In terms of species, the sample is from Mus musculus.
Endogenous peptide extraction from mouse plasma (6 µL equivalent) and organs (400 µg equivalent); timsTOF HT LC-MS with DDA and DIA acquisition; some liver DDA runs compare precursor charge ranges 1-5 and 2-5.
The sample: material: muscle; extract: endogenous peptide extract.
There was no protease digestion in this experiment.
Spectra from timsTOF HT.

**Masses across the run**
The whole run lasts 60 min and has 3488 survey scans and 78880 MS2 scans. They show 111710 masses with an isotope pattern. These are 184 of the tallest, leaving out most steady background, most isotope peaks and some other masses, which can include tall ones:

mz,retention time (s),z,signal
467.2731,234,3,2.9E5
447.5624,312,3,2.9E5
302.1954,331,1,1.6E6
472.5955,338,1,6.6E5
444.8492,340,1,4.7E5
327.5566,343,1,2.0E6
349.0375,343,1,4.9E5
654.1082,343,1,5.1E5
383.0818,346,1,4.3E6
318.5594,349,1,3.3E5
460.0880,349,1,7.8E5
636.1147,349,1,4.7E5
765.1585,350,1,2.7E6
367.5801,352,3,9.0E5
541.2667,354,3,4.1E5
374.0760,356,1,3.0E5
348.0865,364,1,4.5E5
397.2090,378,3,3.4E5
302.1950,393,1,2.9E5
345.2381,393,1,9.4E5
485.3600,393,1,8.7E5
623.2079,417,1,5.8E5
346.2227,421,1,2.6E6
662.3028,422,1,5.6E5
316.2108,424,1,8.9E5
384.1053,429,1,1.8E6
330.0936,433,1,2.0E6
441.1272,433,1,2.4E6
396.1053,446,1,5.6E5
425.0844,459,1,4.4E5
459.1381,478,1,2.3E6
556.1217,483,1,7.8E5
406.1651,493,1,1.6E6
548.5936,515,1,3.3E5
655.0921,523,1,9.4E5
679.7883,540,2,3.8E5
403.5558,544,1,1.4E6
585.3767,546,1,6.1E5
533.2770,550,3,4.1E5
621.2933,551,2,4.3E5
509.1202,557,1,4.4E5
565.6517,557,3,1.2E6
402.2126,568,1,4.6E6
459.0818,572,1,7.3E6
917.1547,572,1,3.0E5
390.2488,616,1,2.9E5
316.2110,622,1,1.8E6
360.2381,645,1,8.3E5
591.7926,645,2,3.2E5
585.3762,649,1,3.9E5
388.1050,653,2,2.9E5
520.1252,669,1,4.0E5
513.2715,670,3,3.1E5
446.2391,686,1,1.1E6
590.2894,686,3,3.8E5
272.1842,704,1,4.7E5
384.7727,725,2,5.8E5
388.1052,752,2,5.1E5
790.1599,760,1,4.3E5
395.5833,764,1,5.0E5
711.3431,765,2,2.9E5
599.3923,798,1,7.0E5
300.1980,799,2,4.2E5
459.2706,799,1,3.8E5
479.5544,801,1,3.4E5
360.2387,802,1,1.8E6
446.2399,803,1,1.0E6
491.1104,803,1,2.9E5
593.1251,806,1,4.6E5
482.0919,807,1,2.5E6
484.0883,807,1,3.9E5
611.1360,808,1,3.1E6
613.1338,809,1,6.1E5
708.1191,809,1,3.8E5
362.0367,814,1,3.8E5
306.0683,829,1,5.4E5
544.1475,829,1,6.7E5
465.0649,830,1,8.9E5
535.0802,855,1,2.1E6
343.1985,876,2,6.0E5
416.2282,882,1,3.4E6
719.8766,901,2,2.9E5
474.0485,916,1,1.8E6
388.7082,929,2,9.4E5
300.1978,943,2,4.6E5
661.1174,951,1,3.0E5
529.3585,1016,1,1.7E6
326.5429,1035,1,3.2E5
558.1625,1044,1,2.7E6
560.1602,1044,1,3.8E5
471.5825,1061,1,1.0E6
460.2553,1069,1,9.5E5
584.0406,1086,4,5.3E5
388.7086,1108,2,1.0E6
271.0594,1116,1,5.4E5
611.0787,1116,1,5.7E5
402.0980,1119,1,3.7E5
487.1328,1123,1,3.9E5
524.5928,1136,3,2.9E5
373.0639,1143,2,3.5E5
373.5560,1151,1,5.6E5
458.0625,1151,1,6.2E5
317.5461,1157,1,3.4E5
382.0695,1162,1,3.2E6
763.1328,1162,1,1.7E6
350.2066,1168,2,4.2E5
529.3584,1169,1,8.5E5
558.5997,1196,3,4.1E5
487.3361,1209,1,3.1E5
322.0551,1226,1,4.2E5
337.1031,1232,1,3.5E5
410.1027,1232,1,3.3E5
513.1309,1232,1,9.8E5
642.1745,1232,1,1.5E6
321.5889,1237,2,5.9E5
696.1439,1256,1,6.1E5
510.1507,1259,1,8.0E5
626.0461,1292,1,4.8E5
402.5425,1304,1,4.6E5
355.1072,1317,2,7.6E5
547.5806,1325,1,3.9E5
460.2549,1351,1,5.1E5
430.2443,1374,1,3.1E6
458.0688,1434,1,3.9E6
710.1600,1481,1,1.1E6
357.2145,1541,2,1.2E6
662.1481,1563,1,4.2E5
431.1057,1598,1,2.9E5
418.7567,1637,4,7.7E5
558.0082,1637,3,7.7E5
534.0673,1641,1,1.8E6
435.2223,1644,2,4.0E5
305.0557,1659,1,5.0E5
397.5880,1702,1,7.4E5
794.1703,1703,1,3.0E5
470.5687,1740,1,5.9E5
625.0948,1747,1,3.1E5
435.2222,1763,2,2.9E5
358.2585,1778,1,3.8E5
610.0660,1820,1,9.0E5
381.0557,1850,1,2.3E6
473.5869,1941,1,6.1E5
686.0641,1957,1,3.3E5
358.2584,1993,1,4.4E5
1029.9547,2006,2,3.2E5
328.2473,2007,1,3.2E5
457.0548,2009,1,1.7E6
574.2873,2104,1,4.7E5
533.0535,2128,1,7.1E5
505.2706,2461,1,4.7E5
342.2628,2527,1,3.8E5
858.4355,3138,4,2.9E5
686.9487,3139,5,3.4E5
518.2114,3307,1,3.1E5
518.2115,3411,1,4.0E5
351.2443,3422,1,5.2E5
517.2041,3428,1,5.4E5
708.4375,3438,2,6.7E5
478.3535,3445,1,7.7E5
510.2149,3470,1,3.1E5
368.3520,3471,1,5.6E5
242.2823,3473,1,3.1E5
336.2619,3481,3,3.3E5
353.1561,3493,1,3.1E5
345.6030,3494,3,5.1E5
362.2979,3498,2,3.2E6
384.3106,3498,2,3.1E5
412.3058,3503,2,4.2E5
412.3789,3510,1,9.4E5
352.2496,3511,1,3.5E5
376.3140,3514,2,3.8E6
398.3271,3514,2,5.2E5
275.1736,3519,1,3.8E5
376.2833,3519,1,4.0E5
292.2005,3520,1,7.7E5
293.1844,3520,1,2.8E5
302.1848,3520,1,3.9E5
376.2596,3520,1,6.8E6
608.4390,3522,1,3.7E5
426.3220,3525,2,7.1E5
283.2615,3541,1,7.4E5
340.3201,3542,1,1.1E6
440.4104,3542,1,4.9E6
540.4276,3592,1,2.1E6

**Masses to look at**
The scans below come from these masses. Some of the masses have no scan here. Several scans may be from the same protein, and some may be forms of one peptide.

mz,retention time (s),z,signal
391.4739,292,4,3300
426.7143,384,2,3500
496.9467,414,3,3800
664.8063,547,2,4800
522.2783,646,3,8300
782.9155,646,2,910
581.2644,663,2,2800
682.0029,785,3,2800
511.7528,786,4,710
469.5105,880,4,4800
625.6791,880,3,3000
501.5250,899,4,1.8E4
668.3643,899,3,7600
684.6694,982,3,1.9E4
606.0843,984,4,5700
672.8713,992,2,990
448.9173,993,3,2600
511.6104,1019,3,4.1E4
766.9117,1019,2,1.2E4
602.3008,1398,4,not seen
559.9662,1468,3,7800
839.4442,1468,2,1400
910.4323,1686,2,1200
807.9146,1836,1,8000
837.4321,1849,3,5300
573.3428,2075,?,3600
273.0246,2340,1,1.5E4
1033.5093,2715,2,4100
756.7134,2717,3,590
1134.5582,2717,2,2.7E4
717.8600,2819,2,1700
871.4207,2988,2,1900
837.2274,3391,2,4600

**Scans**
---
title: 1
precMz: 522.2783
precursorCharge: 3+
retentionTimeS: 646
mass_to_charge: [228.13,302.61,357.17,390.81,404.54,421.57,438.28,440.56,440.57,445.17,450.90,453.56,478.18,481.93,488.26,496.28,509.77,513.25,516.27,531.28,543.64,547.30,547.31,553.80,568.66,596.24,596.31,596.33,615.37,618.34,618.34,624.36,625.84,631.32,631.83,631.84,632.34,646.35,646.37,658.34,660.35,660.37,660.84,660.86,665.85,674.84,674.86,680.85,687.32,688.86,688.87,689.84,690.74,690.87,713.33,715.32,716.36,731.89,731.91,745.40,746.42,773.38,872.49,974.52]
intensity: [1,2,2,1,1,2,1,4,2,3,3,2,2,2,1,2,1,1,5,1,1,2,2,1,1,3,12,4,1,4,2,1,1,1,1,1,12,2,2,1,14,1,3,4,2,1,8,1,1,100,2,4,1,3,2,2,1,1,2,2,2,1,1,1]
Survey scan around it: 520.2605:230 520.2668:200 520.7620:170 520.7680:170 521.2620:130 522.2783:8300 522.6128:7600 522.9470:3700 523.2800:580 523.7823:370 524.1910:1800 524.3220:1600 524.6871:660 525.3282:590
What each peak is: y7 at 488.26, y12(2+) at 509.77, b4 at 547.30, b5 at 646.37, b11(2+) at 596.31, b12(2+) at 631.83, b13(2+) at 660.35, b14(2+) at 688.86, b15(2+) at 745.40, precursor-H2O(3+) at 516.27
Assignment: RVYQVSRTSGGAGGLG - 0.99
Protein: Desmin (Des, P31001)

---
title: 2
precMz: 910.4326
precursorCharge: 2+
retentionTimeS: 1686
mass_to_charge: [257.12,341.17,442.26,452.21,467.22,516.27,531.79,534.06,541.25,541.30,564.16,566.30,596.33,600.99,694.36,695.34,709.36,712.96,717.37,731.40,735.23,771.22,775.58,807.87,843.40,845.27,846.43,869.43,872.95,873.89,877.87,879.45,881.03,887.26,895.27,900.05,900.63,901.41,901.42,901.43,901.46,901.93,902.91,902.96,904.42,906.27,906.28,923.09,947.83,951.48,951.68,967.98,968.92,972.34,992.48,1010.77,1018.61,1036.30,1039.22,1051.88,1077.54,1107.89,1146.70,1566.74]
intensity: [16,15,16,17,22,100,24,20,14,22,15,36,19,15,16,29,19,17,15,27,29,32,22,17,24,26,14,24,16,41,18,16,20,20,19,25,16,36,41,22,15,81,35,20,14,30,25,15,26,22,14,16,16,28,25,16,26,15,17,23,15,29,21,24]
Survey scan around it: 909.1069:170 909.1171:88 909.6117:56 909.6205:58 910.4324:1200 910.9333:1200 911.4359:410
What each peak is: y5 at 516.27, y7 at 731.40, b7 at 843.40, b4-NH3 at 467.22, b5-NH3 at 566.30, b6-H2O at 694.36, b6-NH3 at 695.34, precursor-H2O(2+) at 901.42, precursor-NH3(2+) at 901.93
Assignment: QQVQVEMDMSKPDLTA - 0.60; else another sequence or form - 0.40
Protein: Desmin (Des, P31001), if the peptide is right

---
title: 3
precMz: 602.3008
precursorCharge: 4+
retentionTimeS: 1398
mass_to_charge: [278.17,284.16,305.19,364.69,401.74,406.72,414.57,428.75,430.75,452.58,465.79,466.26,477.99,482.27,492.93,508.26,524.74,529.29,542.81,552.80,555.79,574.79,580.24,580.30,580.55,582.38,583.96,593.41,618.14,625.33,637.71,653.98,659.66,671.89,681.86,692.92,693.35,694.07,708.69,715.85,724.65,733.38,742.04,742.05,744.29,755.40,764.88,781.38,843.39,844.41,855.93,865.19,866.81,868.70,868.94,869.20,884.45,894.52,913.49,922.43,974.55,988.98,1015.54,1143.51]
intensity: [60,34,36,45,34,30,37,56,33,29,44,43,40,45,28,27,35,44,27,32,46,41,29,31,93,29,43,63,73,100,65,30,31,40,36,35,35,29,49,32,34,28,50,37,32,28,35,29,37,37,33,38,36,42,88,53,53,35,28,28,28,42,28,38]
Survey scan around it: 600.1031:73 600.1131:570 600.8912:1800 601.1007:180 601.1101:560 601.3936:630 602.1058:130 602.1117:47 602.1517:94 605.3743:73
What each peak is: y5 at 625.33, y7 at 843.39, y22(4+) at 580.55, b3 at 284.16, b8(2+) at 406.72, b15(3+) at 492.93, y11-H2O at 1143.51
Assignment: SPVFPRAGFGTKGSSSSMTSRVY - 0.60; else another sequence or form - 0.40
Protein: Desmin (Des, P31001), if the peptide is right

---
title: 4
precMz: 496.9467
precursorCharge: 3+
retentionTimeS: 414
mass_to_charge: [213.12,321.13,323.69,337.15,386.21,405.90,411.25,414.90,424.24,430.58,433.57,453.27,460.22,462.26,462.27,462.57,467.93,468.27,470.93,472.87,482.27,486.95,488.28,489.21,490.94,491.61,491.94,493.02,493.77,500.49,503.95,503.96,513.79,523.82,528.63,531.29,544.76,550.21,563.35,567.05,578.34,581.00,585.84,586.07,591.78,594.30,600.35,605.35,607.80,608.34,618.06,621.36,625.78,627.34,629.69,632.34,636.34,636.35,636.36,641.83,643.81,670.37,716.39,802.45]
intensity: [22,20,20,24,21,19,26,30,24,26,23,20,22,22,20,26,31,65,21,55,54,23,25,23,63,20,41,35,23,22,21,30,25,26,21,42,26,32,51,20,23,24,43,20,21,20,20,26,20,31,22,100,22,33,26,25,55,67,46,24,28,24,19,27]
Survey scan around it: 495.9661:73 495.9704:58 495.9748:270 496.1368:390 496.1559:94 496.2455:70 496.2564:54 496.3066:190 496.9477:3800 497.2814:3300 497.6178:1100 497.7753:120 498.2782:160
What each peak is: y6 at 632.34, y8 at 802.45, y13(3+) at 467.93, b5 at 531.29, b11(2+) at 608.34, y12-NH3(2+) at 636.35, b6-NH3 at 670.37, precursor-H2O(3+) at 490.94
Assignment: SLRSSRLGTTRAPS - 0.90
Protein: Desmin (Des, P31001)

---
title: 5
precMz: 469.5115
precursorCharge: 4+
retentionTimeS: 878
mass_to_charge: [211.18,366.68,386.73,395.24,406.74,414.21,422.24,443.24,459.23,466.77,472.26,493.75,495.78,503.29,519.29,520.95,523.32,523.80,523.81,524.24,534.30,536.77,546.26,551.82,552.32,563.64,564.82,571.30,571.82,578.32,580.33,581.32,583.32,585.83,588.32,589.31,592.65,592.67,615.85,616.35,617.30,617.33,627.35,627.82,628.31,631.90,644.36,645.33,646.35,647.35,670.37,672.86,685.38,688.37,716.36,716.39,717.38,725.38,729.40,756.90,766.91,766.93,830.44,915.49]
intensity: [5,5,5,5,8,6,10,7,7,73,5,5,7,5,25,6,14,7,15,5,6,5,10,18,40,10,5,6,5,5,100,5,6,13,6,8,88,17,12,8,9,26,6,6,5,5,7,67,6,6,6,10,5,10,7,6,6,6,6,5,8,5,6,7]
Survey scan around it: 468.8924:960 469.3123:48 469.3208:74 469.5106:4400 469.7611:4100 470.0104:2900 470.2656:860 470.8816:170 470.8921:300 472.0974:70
What each peak is: y5 at 519.29, y9(2+) at 466.77, y10(2+) at 523.32, y11(2+) at 551.82, y12(2+) at 580.33, y13(2+) at 615.85, y14(2+) at 644.36, y15(2+) at 672.86, y16(2+) at 716.39, y17(2+) at 766.91, y18(3+) at 563.64, y19(3+) at 592.65, b6 at 588.32, b7 at 645.33, b8 at 716.36, y9-NH3 at 915.49, y12-NH3(2+) at 571.82, b7-NH3 at 628.31, b15-NH3(2+) at 670.37, b17-H2O(2+) at 756.90, a7 at 617.33, a8 at 688.37, y10(2+) isotope at 523.81
Assignment: VSRTSGGAGGLGSLRSSRLG - 0.99
Protein: Desmin (Des, P31001)

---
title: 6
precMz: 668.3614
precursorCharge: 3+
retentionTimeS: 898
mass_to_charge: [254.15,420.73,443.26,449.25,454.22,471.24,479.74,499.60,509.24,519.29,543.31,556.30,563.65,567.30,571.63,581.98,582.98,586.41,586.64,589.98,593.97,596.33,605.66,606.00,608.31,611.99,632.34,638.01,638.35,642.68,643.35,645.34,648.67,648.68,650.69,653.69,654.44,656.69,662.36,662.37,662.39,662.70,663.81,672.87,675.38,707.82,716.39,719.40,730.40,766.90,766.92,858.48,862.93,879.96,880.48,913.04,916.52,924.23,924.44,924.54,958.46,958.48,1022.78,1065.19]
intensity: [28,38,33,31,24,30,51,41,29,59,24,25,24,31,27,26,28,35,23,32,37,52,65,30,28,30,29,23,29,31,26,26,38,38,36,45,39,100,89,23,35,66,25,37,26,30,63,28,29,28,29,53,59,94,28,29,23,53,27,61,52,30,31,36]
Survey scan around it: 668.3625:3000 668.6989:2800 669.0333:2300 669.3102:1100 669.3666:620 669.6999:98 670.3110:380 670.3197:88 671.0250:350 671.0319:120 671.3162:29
Compared with scan 5, the neutral mass is about 128.05 Da heavier. Shared peaks include that scan's y5, y15(2+), y16(2+), y17(2+) and y18(3+).
What each peak is: y5 at 519.29, y6 at 675.38, y15(2+) at 672.87, y16(2+) at 716.39, y17(2+) at 766.92, y18(3+) at 563.65, b11 at 958.48, b11(2+) at 479.74, b14(2+) at 608.31, y8-NH3 at 858.48, y11-NH3(2+) at 543.31, y19-NH3(2+) at 879.96, precursor-H2O(3+) at 662.36
Assignment: QVSRTSGGAGGLGSLRSSRLG - 0.90
Protein: Desmin (Des, P31001)

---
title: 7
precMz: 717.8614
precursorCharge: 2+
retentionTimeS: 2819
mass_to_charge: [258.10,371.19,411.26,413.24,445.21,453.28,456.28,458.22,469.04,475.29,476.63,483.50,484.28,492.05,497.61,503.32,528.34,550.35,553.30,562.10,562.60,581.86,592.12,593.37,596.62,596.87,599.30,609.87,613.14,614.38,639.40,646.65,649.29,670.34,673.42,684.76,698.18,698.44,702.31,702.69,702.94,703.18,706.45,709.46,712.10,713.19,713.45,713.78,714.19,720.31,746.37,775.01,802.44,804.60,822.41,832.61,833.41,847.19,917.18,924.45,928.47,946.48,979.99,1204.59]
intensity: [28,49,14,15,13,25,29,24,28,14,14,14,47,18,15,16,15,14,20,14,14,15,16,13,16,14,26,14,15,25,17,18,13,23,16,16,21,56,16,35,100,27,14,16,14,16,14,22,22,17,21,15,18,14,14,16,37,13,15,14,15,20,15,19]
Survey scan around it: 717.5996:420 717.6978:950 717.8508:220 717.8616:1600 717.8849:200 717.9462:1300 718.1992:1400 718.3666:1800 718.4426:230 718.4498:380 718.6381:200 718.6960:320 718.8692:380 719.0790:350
What each peak is: b3 at 258.10, b4 at 371.19, b5 at 484.28, b6 at 599.30, b7 at 746.37, b8 at 833.41, b9 at 946.48, b9-H2O at 928.47
Assignment: AGELLDFSLADAVN - 0.99
Protein: Desmin (Des, P31001)

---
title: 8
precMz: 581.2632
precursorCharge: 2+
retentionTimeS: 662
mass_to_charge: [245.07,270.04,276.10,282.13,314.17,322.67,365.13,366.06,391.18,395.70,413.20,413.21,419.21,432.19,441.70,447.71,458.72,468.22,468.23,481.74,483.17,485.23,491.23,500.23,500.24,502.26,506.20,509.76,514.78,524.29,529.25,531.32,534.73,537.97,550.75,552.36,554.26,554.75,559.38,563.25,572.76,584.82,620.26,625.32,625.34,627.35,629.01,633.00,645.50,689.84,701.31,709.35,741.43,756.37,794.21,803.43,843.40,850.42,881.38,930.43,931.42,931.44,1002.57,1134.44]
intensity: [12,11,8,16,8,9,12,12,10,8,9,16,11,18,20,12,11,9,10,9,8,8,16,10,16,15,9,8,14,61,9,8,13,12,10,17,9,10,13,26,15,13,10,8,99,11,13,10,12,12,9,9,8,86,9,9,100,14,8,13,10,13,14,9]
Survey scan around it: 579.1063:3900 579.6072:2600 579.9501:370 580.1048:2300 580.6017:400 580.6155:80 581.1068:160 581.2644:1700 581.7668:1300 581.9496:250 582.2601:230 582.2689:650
What each peak is: y4 at 524.29, y5 at 625.34, y6 at 756.37, y7 at 843.40, y8 at 930.43, b9 at 881.38, y7-H2O(2+) at 413.20, y9-H2O(2+) at 500.23, b9-H2O(2+) at 432.19, y8 isotope at 931.44
Assignment: GSSSSMTSRVY - 0.99
Protein: Desmin (Des, P31001)

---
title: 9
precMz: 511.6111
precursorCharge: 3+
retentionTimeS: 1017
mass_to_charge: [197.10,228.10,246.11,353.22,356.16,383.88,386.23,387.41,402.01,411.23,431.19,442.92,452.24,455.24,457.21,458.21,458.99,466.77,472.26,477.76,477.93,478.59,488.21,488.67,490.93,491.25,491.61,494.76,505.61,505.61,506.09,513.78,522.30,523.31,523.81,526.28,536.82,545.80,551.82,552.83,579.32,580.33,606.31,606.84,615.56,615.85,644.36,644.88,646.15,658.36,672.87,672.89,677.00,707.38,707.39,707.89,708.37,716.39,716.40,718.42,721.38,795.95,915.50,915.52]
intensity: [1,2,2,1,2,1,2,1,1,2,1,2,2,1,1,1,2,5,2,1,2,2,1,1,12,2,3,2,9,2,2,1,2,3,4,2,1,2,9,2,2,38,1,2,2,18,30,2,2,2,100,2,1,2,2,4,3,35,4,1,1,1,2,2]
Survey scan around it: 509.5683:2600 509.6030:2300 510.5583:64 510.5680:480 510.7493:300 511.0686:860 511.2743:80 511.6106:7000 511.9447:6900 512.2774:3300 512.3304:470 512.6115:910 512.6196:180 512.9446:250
Compared with scan 5, this peptide measures about 342.21 Da lighter. Shared peaks include that scan's y9(2+), y10(2+), y11(2+), y12(2+), y13(2+), y14(2+), y15(2+) and y16(2+). Moved by the same mass: that scan's b6 to 246.11 (b3 here).
What each peak is: y9(2+) at 466.77, y10(2+) at 523.31, y11(2+) at 551.82, y12(2+) at 580.33, y13(2+) at 615.85, y14(2+) at 644.36, y15(2+) at 672.87, y16(2+) at 716.39, y16(3+) at 477.93, b3 at 246.11, b6 at 431.19, b7 at 488.21, y6-NH3 at 658.36, y7-NH3(2+) at 386.23, y9-NH3 at 915.50, y13-H2O(2+) at 606.84, y16-H2O(2+) at 707.38, b3-H2O at 228.10, b5-H2O at 356.16, precursor-H2O(3+) at 505.61, y10(2+) isotope at 523.81
Assignment: TSGGAGGLGSLRSSRLG - 0.99
Protein: Desmin (Des, P31001)

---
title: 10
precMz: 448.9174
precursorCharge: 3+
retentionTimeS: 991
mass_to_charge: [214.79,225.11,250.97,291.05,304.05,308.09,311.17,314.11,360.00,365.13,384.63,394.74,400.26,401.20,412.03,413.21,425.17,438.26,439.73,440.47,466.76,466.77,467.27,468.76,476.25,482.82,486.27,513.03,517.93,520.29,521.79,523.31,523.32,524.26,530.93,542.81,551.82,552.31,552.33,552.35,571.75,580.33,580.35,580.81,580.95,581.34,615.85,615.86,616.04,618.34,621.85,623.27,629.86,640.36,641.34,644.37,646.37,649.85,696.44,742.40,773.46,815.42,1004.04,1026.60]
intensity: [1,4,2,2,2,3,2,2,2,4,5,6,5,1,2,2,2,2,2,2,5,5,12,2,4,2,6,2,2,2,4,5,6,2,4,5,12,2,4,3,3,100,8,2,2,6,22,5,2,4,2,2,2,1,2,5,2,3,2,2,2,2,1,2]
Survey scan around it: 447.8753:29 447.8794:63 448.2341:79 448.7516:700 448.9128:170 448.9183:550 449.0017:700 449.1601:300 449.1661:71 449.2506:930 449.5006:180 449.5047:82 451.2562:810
Relative to scan 9, this peptide measures about 188.08 Da lighter. Shared peaks include scan 9's y9(2+), y10(2+), y11(2+), y12(2+), y13(2+) and y14(2+).
What each peak is: y7(2+) at 394.74, y8(2+) at 438.26, y9(2+) at 466.76, y10(2+) at 523.31, y11(2+) at 551.82, y12(2+) at 580.33, y13(2+) at 615.85, y14(2+) at 644.37, b6 at 413.21, y11-H2O(2+) at 542.81
Assignment: GGAGGLGSLRSSRLG - 0.99
Protein: Desmin (Des, P31001)

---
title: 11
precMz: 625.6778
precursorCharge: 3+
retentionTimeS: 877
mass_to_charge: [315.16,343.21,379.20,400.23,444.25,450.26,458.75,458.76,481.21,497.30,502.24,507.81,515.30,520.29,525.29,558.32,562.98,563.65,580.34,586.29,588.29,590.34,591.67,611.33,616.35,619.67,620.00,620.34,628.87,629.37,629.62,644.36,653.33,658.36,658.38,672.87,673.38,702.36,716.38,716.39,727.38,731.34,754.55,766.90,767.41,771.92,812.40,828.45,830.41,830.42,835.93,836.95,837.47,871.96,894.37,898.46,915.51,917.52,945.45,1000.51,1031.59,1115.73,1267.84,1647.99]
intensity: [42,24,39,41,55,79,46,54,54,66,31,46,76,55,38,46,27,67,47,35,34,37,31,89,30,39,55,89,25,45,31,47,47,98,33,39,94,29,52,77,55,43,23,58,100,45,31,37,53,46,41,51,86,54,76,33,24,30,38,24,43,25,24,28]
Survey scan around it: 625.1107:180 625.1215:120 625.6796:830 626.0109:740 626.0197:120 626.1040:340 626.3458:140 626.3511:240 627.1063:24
The same neutral mass as scan 5, in a different charge state and at about the same time. The peaks in common include that scan's b8, y12(2+), y14(2+), y15(2+), y16(2+) and y17(2+).
What each peak is: y12(2+) at 580.34, y14(2+) at 644.36, y15(2+) at 672.87, y16(2+) at 716.39, y17(2+) at 766.90, b3 at 343.21, b8 at 716.38, b10 at 830.41, b12 at 1000.51, y6-NH3 at 658.36, y9-NH3 at 915.51, b10-H2O at 812.40, precursor-H2O(3+) at 619.67, precursor-NH3(3+) at 620.00, int(GLGS) at 315.16, precursor-NH3(3+) isotope at 620.34
Assignment: VSRTSGGAGGLGSLRSSRLG - 0.90
Protein: Desmin (Des, P31001)

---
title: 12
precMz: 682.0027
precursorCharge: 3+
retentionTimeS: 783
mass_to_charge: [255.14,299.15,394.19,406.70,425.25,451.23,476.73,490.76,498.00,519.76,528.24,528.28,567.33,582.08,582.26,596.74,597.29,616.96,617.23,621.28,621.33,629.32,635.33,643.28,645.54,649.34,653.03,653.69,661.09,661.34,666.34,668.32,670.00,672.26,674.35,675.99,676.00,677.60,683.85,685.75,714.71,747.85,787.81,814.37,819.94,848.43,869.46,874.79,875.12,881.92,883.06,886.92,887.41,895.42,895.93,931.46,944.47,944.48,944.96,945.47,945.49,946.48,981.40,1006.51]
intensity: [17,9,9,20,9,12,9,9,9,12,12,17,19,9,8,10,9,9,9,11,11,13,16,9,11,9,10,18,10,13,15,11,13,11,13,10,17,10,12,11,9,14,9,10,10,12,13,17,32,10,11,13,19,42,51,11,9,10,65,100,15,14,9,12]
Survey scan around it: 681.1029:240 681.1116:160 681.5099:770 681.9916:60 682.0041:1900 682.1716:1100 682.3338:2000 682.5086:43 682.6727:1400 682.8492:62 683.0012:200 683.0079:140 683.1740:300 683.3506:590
What each peak is: y2 at 255.14, y5 at 528.24, y7(2+) at 406.70, y9(2+) at 519.76, y15(2+) at 886.92, b9 at 1006.51, b16(2+) at 895.42, b17(2+) at 944.96, y6-H2O at 666.34, y13-NH3(2+) at 747.85, b8-H2O(2+) at 451.23, precursor-H2O(3+) at 676.00, y15(2+) isotope at 887.41, b16(2+) isotope at 895.93, b17(2+) isotope at 945.47
Assignment: SALNFRETSPEQRGSEVH - 0.90
Protein: Desmin (Des, P31001)

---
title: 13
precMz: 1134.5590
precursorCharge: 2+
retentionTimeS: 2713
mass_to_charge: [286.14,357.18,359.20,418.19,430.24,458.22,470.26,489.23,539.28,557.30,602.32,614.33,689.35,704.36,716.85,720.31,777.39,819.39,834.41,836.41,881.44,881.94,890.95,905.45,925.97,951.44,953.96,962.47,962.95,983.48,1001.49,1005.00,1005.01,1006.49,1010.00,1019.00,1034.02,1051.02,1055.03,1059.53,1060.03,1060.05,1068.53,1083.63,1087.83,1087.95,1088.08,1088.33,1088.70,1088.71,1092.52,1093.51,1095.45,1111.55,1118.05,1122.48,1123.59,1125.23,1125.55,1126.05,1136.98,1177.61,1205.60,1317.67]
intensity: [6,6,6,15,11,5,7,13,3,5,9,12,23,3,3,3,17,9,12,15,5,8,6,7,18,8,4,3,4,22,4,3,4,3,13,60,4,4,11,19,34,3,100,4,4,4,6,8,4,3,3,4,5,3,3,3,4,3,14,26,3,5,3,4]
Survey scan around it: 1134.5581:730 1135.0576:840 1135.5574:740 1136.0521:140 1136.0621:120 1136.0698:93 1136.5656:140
What each peak is: y4 at 418.19, y5 at 489.23, y6 at 602.32, y7 at 689.35, y8 at 836.41, y9 at 951.44, y11 at 1177.61, b3 at 359.20, b4 at 430.24, b6 at 614.33, b7 at 777.39, b8 at 834.41, b9 at 905.45, b10 at 962.47, b13 at 1317.67, b14(2+) at 716.85, b18(2+) at 925.97, b19(2+) at 983.48, b20(2+) at 1019.00, b21(2+) at 1068.53, y3-NH3 at 286.14, y8-NH3 at 819.39, b17-H2O(2+) at 881.44, b17-NH3(2+) at 881.94, b20-H2O(2+) at 1010.00, b21-H2O(2+) at 1059.53, b21-NH3(2+) at 1060.03, precursor-H2O(2+) at 1125.55, precursor-NH3(2+) at 1126.05, int(ADAV) at 357.18
Assignment: TTRAPSYGAGELLDFSLADAVN - 0.99
Protein: Desmin (Des, P31001)

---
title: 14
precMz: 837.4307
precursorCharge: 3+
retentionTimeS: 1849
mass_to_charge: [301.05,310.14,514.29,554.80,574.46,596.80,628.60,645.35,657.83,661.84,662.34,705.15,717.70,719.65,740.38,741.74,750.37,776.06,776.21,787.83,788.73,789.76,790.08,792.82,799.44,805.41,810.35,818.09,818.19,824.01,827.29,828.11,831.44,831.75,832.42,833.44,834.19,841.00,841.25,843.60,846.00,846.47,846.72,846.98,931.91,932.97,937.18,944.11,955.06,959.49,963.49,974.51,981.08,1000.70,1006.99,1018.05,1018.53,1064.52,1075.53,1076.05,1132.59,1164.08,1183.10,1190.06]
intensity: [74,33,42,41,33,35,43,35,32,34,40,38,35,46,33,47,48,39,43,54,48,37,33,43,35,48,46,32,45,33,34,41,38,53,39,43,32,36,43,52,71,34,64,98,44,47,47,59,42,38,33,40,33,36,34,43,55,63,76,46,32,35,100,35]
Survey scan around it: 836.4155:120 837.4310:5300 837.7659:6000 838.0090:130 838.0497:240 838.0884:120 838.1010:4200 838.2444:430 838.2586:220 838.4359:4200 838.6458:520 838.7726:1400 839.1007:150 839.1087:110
What each peak is: y6 at 662.34, y17(2+) at 1006.99, y20(3+) at 776.06, b17(2+) at 974.51, b19(2+) at 1075.53, precursor-H2O(3+) at 831.44, precursor-NH3(3+) at 831.75
Assignment: IAAKNISEAEEWYKSKVSDLTQ - 0.60; else another sequence or form - 0.40
Protein: Desmin (Des, P31001), if the peptide is right

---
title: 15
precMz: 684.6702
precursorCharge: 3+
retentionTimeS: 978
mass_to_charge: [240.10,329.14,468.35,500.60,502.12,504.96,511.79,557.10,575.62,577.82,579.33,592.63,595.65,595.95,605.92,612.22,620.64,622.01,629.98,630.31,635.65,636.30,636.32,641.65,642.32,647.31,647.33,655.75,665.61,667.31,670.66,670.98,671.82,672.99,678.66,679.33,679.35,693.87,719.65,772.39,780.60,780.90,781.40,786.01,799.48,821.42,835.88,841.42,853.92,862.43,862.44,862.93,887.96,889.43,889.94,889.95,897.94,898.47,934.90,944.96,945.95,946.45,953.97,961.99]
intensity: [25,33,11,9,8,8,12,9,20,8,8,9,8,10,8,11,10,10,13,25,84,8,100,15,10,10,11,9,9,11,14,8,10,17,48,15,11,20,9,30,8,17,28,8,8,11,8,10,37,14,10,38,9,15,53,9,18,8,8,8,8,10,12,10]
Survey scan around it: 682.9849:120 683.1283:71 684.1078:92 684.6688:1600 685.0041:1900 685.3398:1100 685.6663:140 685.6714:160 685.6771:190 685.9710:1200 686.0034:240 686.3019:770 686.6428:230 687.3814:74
What each peak is: y4 at 579.33, y11(2+) at 693.87, y13(2+) at 780.90, y14(2+) at 862.43, y15(2+) at 897.94, y16(3+) at 641.65, b3 at 329.14, y13-NH3(2+) at 772.39, y14-NH3(2+) at 853.92, y15-NH3(2+) at 889.43, b2-H2O at 240.10, precursor-H2O(3+) at 678.66, y13(2+) isotope at 781.40
Assignment: [+42.0106]-SQAYSSSQRVSSYRRTF - 0.90
Protein: Desmin (Des, P31001)

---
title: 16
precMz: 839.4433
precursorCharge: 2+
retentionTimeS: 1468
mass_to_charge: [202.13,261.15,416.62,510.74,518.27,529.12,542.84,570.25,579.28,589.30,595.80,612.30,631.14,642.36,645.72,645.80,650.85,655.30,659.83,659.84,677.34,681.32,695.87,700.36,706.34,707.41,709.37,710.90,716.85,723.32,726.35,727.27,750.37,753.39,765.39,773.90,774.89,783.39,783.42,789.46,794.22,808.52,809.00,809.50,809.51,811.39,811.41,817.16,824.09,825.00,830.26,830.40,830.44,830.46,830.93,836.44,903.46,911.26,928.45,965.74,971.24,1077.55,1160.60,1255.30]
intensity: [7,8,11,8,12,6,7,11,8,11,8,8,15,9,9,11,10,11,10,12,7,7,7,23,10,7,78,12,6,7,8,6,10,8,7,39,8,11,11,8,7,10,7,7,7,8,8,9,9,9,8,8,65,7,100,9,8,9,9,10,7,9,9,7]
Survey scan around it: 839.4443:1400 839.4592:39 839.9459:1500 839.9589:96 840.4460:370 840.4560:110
What each peak is: y2 at 261.15, y12(2+) at 710.90, b4 at 518.27, b5 at 589.30, b10(2+) at 595.80, b11(2+) at 659.84, b12(2+) at 709.37, b13(2+) at 773.90, b11-H2O(2+) at 650.85, b13-NH3(2+) at 765.39, precursor-H2O(2+) at 830.44, precursor-NH3(2+) at 830.93
Assignment: QEFLATRTNEKVEL - 0.98
Protein: Desmin (Des, P31001)

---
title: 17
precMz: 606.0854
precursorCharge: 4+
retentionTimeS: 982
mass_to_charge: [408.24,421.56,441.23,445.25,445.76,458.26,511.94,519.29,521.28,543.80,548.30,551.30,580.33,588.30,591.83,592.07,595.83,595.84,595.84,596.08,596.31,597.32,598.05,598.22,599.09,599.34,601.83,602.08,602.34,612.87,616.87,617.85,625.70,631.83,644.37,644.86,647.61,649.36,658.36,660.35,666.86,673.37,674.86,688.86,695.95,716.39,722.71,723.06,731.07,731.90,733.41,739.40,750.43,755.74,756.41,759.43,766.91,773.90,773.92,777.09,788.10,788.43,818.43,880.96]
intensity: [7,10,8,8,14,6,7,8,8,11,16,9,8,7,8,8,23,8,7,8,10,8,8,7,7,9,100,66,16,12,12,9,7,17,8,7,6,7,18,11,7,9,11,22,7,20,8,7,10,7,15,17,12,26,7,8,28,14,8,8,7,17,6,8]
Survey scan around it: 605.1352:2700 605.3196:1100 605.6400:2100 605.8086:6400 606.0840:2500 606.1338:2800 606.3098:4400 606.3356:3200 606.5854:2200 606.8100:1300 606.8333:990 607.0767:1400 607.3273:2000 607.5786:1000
Relative to scan 6, this peptide measures about 418.25 Da heavier. Recurring here: that scan's y5, y16(2+) and y17(2+). Shifted by that mass, divided by the ion's charge: that scan's b11(2+) to 688.86 (b14(2+) here).
What each peak is: y5 at 519.29, y12(2+) at 580.33, y14(2+) at 644.37, y16(2+) at 716.39, y17(2+) at 766.91, y22(3+) at 722.71, y23(3+) at 755.74, b6 at 733.41, b7(2+) at 445.25, b11(2+) at 596.31, b12(2+) at 631.83, b12(3+) at 421.56, b13(2+) at 660.35, b14(2+) at 688.86, b16(2+) at 773.92, y6-NH3 at 658.36, y9-NH3(2+) at 458.26, precursor-NH3(4+) at 601.83, precursor-NH3(4+) isotope at 602.08
Assignment: RVYQVSRTSGGAGGLGSLRSSRLG - 0.99
Protein: Desmin (Des, P31001)

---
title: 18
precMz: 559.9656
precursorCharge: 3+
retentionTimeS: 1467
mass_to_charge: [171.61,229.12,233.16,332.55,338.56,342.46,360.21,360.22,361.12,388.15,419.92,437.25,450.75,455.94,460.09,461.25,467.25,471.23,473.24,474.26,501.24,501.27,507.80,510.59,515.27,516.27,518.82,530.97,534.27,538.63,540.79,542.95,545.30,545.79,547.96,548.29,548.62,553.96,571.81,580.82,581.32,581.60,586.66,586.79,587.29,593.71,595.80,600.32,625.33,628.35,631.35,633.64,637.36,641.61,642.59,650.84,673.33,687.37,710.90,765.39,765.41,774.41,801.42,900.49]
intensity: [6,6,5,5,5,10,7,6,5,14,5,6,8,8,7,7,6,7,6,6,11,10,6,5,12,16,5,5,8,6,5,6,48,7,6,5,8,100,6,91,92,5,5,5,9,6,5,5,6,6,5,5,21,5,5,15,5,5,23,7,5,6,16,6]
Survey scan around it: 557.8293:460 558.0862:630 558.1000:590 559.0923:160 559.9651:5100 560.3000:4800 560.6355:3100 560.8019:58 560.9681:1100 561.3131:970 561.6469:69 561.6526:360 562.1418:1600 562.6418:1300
What each peak is: y3 at 360.21, y9(2+) at 545.30, y10(2+) at 580.82, y11(2+) at 637.36, y12(2+) at 710.90, y12(3+) at 474.26, b10(2+) at 595.80, y5-NH3 at 600.32, y10-H2O(2+) at 571.81, y11-H2O(2+) at 628.35, b3-NH3 at 388.15, b4-NH3 at 501.24, b6-NH3 at 673.33, b10-H2O(2+) at 586.79, b11-H2O(2+) at 650.84, b13-NH3(2+) at 765.39, precursor-H2O(3+) at 553.96, int(VE) at 229.12, int(TNEK) at 473.24, y10(2+) isotope at 581.32
Assignment: QEFLATRTNEKVEL - 0.90
Protein: Desmin (Des, P31001)

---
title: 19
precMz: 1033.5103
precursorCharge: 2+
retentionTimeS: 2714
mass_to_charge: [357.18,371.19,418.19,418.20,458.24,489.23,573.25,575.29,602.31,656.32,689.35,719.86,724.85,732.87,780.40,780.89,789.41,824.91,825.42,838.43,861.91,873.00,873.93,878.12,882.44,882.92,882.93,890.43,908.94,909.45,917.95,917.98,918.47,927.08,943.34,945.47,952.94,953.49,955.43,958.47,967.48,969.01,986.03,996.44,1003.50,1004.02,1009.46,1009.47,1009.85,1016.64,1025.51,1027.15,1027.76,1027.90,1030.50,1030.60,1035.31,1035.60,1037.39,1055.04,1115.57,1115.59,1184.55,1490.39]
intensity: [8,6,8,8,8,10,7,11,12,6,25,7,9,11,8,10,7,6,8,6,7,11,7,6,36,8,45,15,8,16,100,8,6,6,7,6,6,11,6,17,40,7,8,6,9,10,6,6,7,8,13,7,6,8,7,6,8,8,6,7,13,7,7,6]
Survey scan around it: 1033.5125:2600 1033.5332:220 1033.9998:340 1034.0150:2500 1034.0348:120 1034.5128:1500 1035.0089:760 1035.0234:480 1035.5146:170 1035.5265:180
Against scan 13, this peptide measures about 202.10 Da lighter. The peaks in common include scan 13's y4, y5, y6 and y7. Shifted by that mass, divided by the ion's charge: that scan's b7 to 575.29 (b5 here), b13 to 1115.59 (b11 here), b18(2+) to 824.91 (b16(2+) here), b19(2+) to 882.44 (b17(2+) here), b20(2+) to 917.95 (b18(2+) here).
What each peak is: y4 at 418.20, y5 at 489.23, y6 at 602.31, y7 at 689.35, b5 at 575.29, b11 at 1115.59, b14(2+) at 732.87, b15(2+) at 789.41, b16(2+) at 824.91, b17(2+) at 882.44, b18(2+) at 917.95, b19(2+) at 967.48, b15-H2O(2+) at 780.40, b15-NH3(2+) at 780.89, b17-NH3(2+) at 873.93, b18-H2O(2+) at 908.94, b18-NH3(2+) at 909.45, b19-H2O(2+) at 958.47, int(ADAV) at 357.18, int(AGEL) at 371.19, b16(2+) isotope at 825.42, b17(2+) isotope at 882.93
Assignment: RAPSYGAGELLDFSLADAVN - 0.90
Protein: Desmin (Des, P31001)

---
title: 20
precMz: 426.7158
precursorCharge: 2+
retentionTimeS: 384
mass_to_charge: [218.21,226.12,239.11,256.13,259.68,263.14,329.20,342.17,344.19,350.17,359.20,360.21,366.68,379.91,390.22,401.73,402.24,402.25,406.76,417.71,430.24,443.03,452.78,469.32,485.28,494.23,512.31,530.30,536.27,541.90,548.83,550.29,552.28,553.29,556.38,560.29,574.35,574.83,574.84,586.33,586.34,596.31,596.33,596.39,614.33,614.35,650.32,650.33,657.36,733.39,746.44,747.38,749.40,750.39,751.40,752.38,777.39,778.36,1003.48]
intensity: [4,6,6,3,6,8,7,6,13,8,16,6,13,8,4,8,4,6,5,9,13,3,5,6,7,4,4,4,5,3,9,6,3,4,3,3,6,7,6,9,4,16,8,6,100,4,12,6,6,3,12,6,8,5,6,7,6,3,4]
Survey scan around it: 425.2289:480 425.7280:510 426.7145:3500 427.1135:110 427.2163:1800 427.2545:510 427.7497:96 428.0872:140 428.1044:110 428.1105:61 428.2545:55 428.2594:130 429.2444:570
Against scan 13, the neutral mass is about 1415.69 Da lighter. Recurring here: that scan's b3, b4, b6 and b7.
What each peak is: y5 at 494.23, y6 at 650.32, b3 at 359.20, b4 at 430.24, b6 at 614.33, b7 at 777.39, b3-NH3 at 342.17, b6-H2O at 596.31, a4 at 402.24, a6 at 586.33, a7 at 749.40, precursor-H2O(2+) at 417.71, int(APS) at 256.13
Assignment: TTRAPSYG - 0.95
Protein: Desmin (Des, P31001)

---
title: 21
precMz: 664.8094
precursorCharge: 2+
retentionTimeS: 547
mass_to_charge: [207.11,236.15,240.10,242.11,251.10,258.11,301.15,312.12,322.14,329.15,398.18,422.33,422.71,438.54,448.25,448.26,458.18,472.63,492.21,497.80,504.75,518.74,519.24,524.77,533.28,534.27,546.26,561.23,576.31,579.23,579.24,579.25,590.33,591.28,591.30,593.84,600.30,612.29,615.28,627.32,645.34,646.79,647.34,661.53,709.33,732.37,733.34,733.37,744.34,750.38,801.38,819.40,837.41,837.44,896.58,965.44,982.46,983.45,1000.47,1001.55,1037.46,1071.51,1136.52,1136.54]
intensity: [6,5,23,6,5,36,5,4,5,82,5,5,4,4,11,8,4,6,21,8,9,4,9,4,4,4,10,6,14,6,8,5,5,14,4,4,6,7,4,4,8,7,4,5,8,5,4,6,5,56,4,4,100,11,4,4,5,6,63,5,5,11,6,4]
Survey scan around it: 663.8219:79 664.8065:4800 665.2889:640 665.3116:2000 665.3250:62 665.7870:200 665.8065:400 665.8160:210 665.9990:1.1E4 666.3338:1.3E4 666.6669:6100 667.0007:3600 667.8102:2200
What each peak is: y4 at 448.25, y5 at 576.31, y7 at 750.38, y8 at 837.41, y9 at 1000.47, y10 at 1071.51, b2 at 258.11, b3 at 329.15, b4 at 492.21, b5 at 579.24, b9 at 1037.46, b9(2+) at 519.24, b10 at 1136.54, b11(2+) at 612.29, y6-H2O at 645.34, y7-H2O at 732.37, y7-NH3 at 733.34, y8-H2O at 819.40, y9-H2O at 982.46, y9-NH3 at 983.45, y11-H2O(2+) at 591.28, b2-H2O at 240.10, b3-NH3 at 312.12, b5-H2O at 561.23, a3 at 301.15
Assignment: [+42.0106]-SQAYSSSQRVSS - 0.99
Protein: Desmin (Des, P31001)

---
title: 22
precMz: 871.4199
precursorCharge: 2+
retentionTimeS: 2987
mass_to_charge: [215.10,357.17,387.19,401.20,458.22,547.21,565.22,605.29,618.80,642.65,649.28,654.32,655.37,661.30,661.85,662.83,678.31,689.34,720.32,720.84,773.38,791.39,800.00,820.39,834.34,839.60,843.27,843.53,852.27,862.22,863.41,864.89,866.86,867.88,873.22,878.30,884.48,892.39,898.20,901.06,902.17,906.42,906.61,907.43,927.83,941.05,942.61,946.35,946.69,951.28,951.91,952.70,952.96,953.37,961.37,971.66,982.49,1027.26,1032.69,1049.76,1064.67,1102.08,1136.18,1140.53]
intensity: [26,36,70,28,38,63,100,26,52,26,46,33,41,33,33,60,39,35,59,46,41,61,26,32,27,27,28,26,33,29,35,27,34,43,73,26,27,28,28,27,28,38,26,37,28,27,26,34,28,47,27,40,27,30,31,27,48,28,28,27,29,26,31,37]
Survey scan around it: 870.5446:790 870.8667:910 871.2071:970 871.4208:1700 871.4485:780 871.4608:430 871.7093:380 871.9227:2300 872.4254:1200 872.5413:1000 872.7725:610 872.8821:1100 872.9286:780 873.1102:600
Against scan 7, the neutral mass is about 307.12 Da heavier. Shifted by that mass: that scan's b3 to 565.22 (b6 here), b4 to 678.31 (b7 here), b5 to 791.39 (b8 here), b6 to 906.42 (b9 here), b8 to 1140.53 (b11 here).
What each peak is: y7 at 689.34, b6 at 565.22, b7 at 678.31, b8 at 791.39, b9 at 906.42, b11 at 1140.53, y2-NH3 at 215.10, b6-H2O at 547.21, b8-H2O at 773.38
Assignment: SYGAGELLDFSLADAVN - 0.90
Protein: Desmin (Des, P31001)

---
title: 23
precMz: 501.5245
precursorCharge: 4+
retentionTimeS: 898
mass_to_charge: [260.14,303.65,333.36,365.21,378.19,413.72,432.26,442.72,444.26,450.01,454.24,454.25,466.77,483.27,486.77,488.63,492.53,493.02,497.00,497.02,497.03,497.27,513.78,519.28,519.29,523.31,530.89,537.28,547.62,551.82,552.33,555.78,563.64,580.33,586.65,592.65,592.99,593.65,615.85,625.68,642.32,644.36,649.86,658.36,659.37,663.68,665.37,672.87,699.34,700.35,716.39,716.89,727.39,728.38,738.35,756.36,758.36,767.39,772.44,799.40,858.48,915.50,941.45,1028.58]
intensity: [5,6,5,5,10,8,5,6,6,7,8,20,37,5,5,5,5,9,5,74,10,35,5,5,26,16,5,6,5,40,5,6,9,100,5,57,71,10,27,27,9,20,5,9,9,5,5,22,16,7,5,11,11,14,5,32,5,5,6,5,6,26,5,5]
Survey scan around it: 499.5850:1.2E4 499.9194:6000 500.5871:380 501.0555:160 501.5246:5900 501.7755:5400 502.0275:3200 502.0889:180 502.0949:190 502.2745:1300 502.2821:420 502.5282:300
Same neutral mass as scan 6, at another charge and at about the same time. Shared peaks include scan 6's y5, y15(2+), y16(2+) and y18(3+).
What each peak is: y4 at 432.26, y5 at 519.29, y9(2+) at 466.77, y10(2+) at 523.31, y11(2+) at 551.82, y12(2+) at 580.33, y13(2+) at 615.85, y14(2+) at 644.36, y15(2+) at 672.87, y16(2+) at 716.39, y18(3+) at 563.64, y19(3+) at 592.65, y20(3+) at 625.68, y6-NH3 at 658.36, y8-NH3 at 858.48, y9-NH3 at 915.50, y10-NH3 at 1028.58, b4-NH3 at 454.24, b6-NH3 at 642.32, b7-NH3 at 699.34, b8-NH3 at 756.36, b8-H2O(2+) at 378.19, b11-NH3 at 941.45, b13-H2O(2+) at 555.78, precursor-H2O(4+) at 497.02, precursor-NH3(4+) at 497.27, int(VSRT) at 444.26, y19(3+) isotope at 592.99
Assignment: QVSRTSGGAGGLGSLRSSRLG - 0.99
Protein: Desmin (Des, P31001)

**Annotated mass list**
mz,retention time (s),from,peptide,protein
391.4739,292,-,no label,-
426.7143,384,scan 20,TTRAPSYG,Des
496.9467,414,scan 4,SLRSSRLGTTRAPS,Des
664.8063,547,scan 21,[+42.0106]-SQAYSSSQRVSS,Des
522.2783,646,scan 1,RVYQVSRTSGGAGGLG,Des
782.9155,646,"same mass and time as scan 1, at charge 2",RVYQVSRTSGGAGGLG,Des
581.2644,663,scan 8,GSSSSMTSRVY,Des
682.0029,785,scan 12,SALNFRETSPEQRGSEVH,Des
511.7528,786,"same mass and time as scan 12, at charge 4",SALNFRETSPEQRGSEVH,Des
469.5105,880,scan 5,VSRTSGGAGGLGSLRSSRLG,Des
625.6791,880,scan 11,VSRTSGGAGGLGSLRSSRLG,Des
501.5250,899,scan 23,QVSRTSGGAGGLGSLRSSRLG,Des
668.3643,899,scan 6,QVSRTSGGAGGLGSLRSSRLG,Des
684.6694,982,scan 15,[+42.0106]-SQAYSSSQRVSSYRRTF,Des
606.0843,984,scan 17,RVYQVSRTSGGAGGLGSLRSSRLG,Des
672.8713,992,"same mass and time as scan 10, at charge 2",GGAGGLGSLRSSRLG,Des
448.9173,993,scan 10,GGAGGLGSLRSSRLG,Des
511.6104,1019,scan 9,TSGGAGGLGSLRSSRLG,Des
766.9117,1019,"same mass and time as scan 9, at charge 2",TSGGAGGLGSLRSSRLG,Des
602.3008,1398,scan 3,SPVFPRAGFGTKGSSSSMTSRVY (uncertain),"Des, if the peptide is right"
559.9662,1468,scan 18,QEFLATRTNEKVEL,Des
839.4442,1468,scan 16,QEFLATRTNEKVEL,Des
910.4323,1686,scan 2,QQVQVEMDMSKPDLTA (uncertain),"Des, if the peptide is right"
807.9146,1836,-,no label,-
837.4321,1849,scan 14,IAAKNISEAEEWYKSKVSDLTQ (uncertain),"Des, if the peptide is right"
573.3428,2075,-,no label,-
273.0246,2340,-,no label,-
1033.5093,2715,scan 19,RAPSYGAGELLDFSLADAVN,Des
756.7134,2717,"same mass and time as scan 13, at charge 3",TTRAPSYGAGELLDFSLADAVN,Des
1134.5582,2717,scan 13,TTRAPSYGAGELLDFSLADAVN,Des
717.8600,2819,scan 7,AGELLDFSLADAVN,Des
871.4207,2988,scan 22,SYGAGELLDFSLADAVN,Des
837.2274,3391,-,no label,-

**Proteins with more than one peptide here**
- Scans 1, 4, 5, 6, 7, 8, 9, 10, 11, 12, 13, 15, 16, 17, 18, 19, 20, 21, 22 and 23: 17 peptides of Desmin (Des, P31001). These scans cover residues 2-18, 44-111 and 423-440 of its 469 residues. Scans 2, 3 and 14 may belong here too.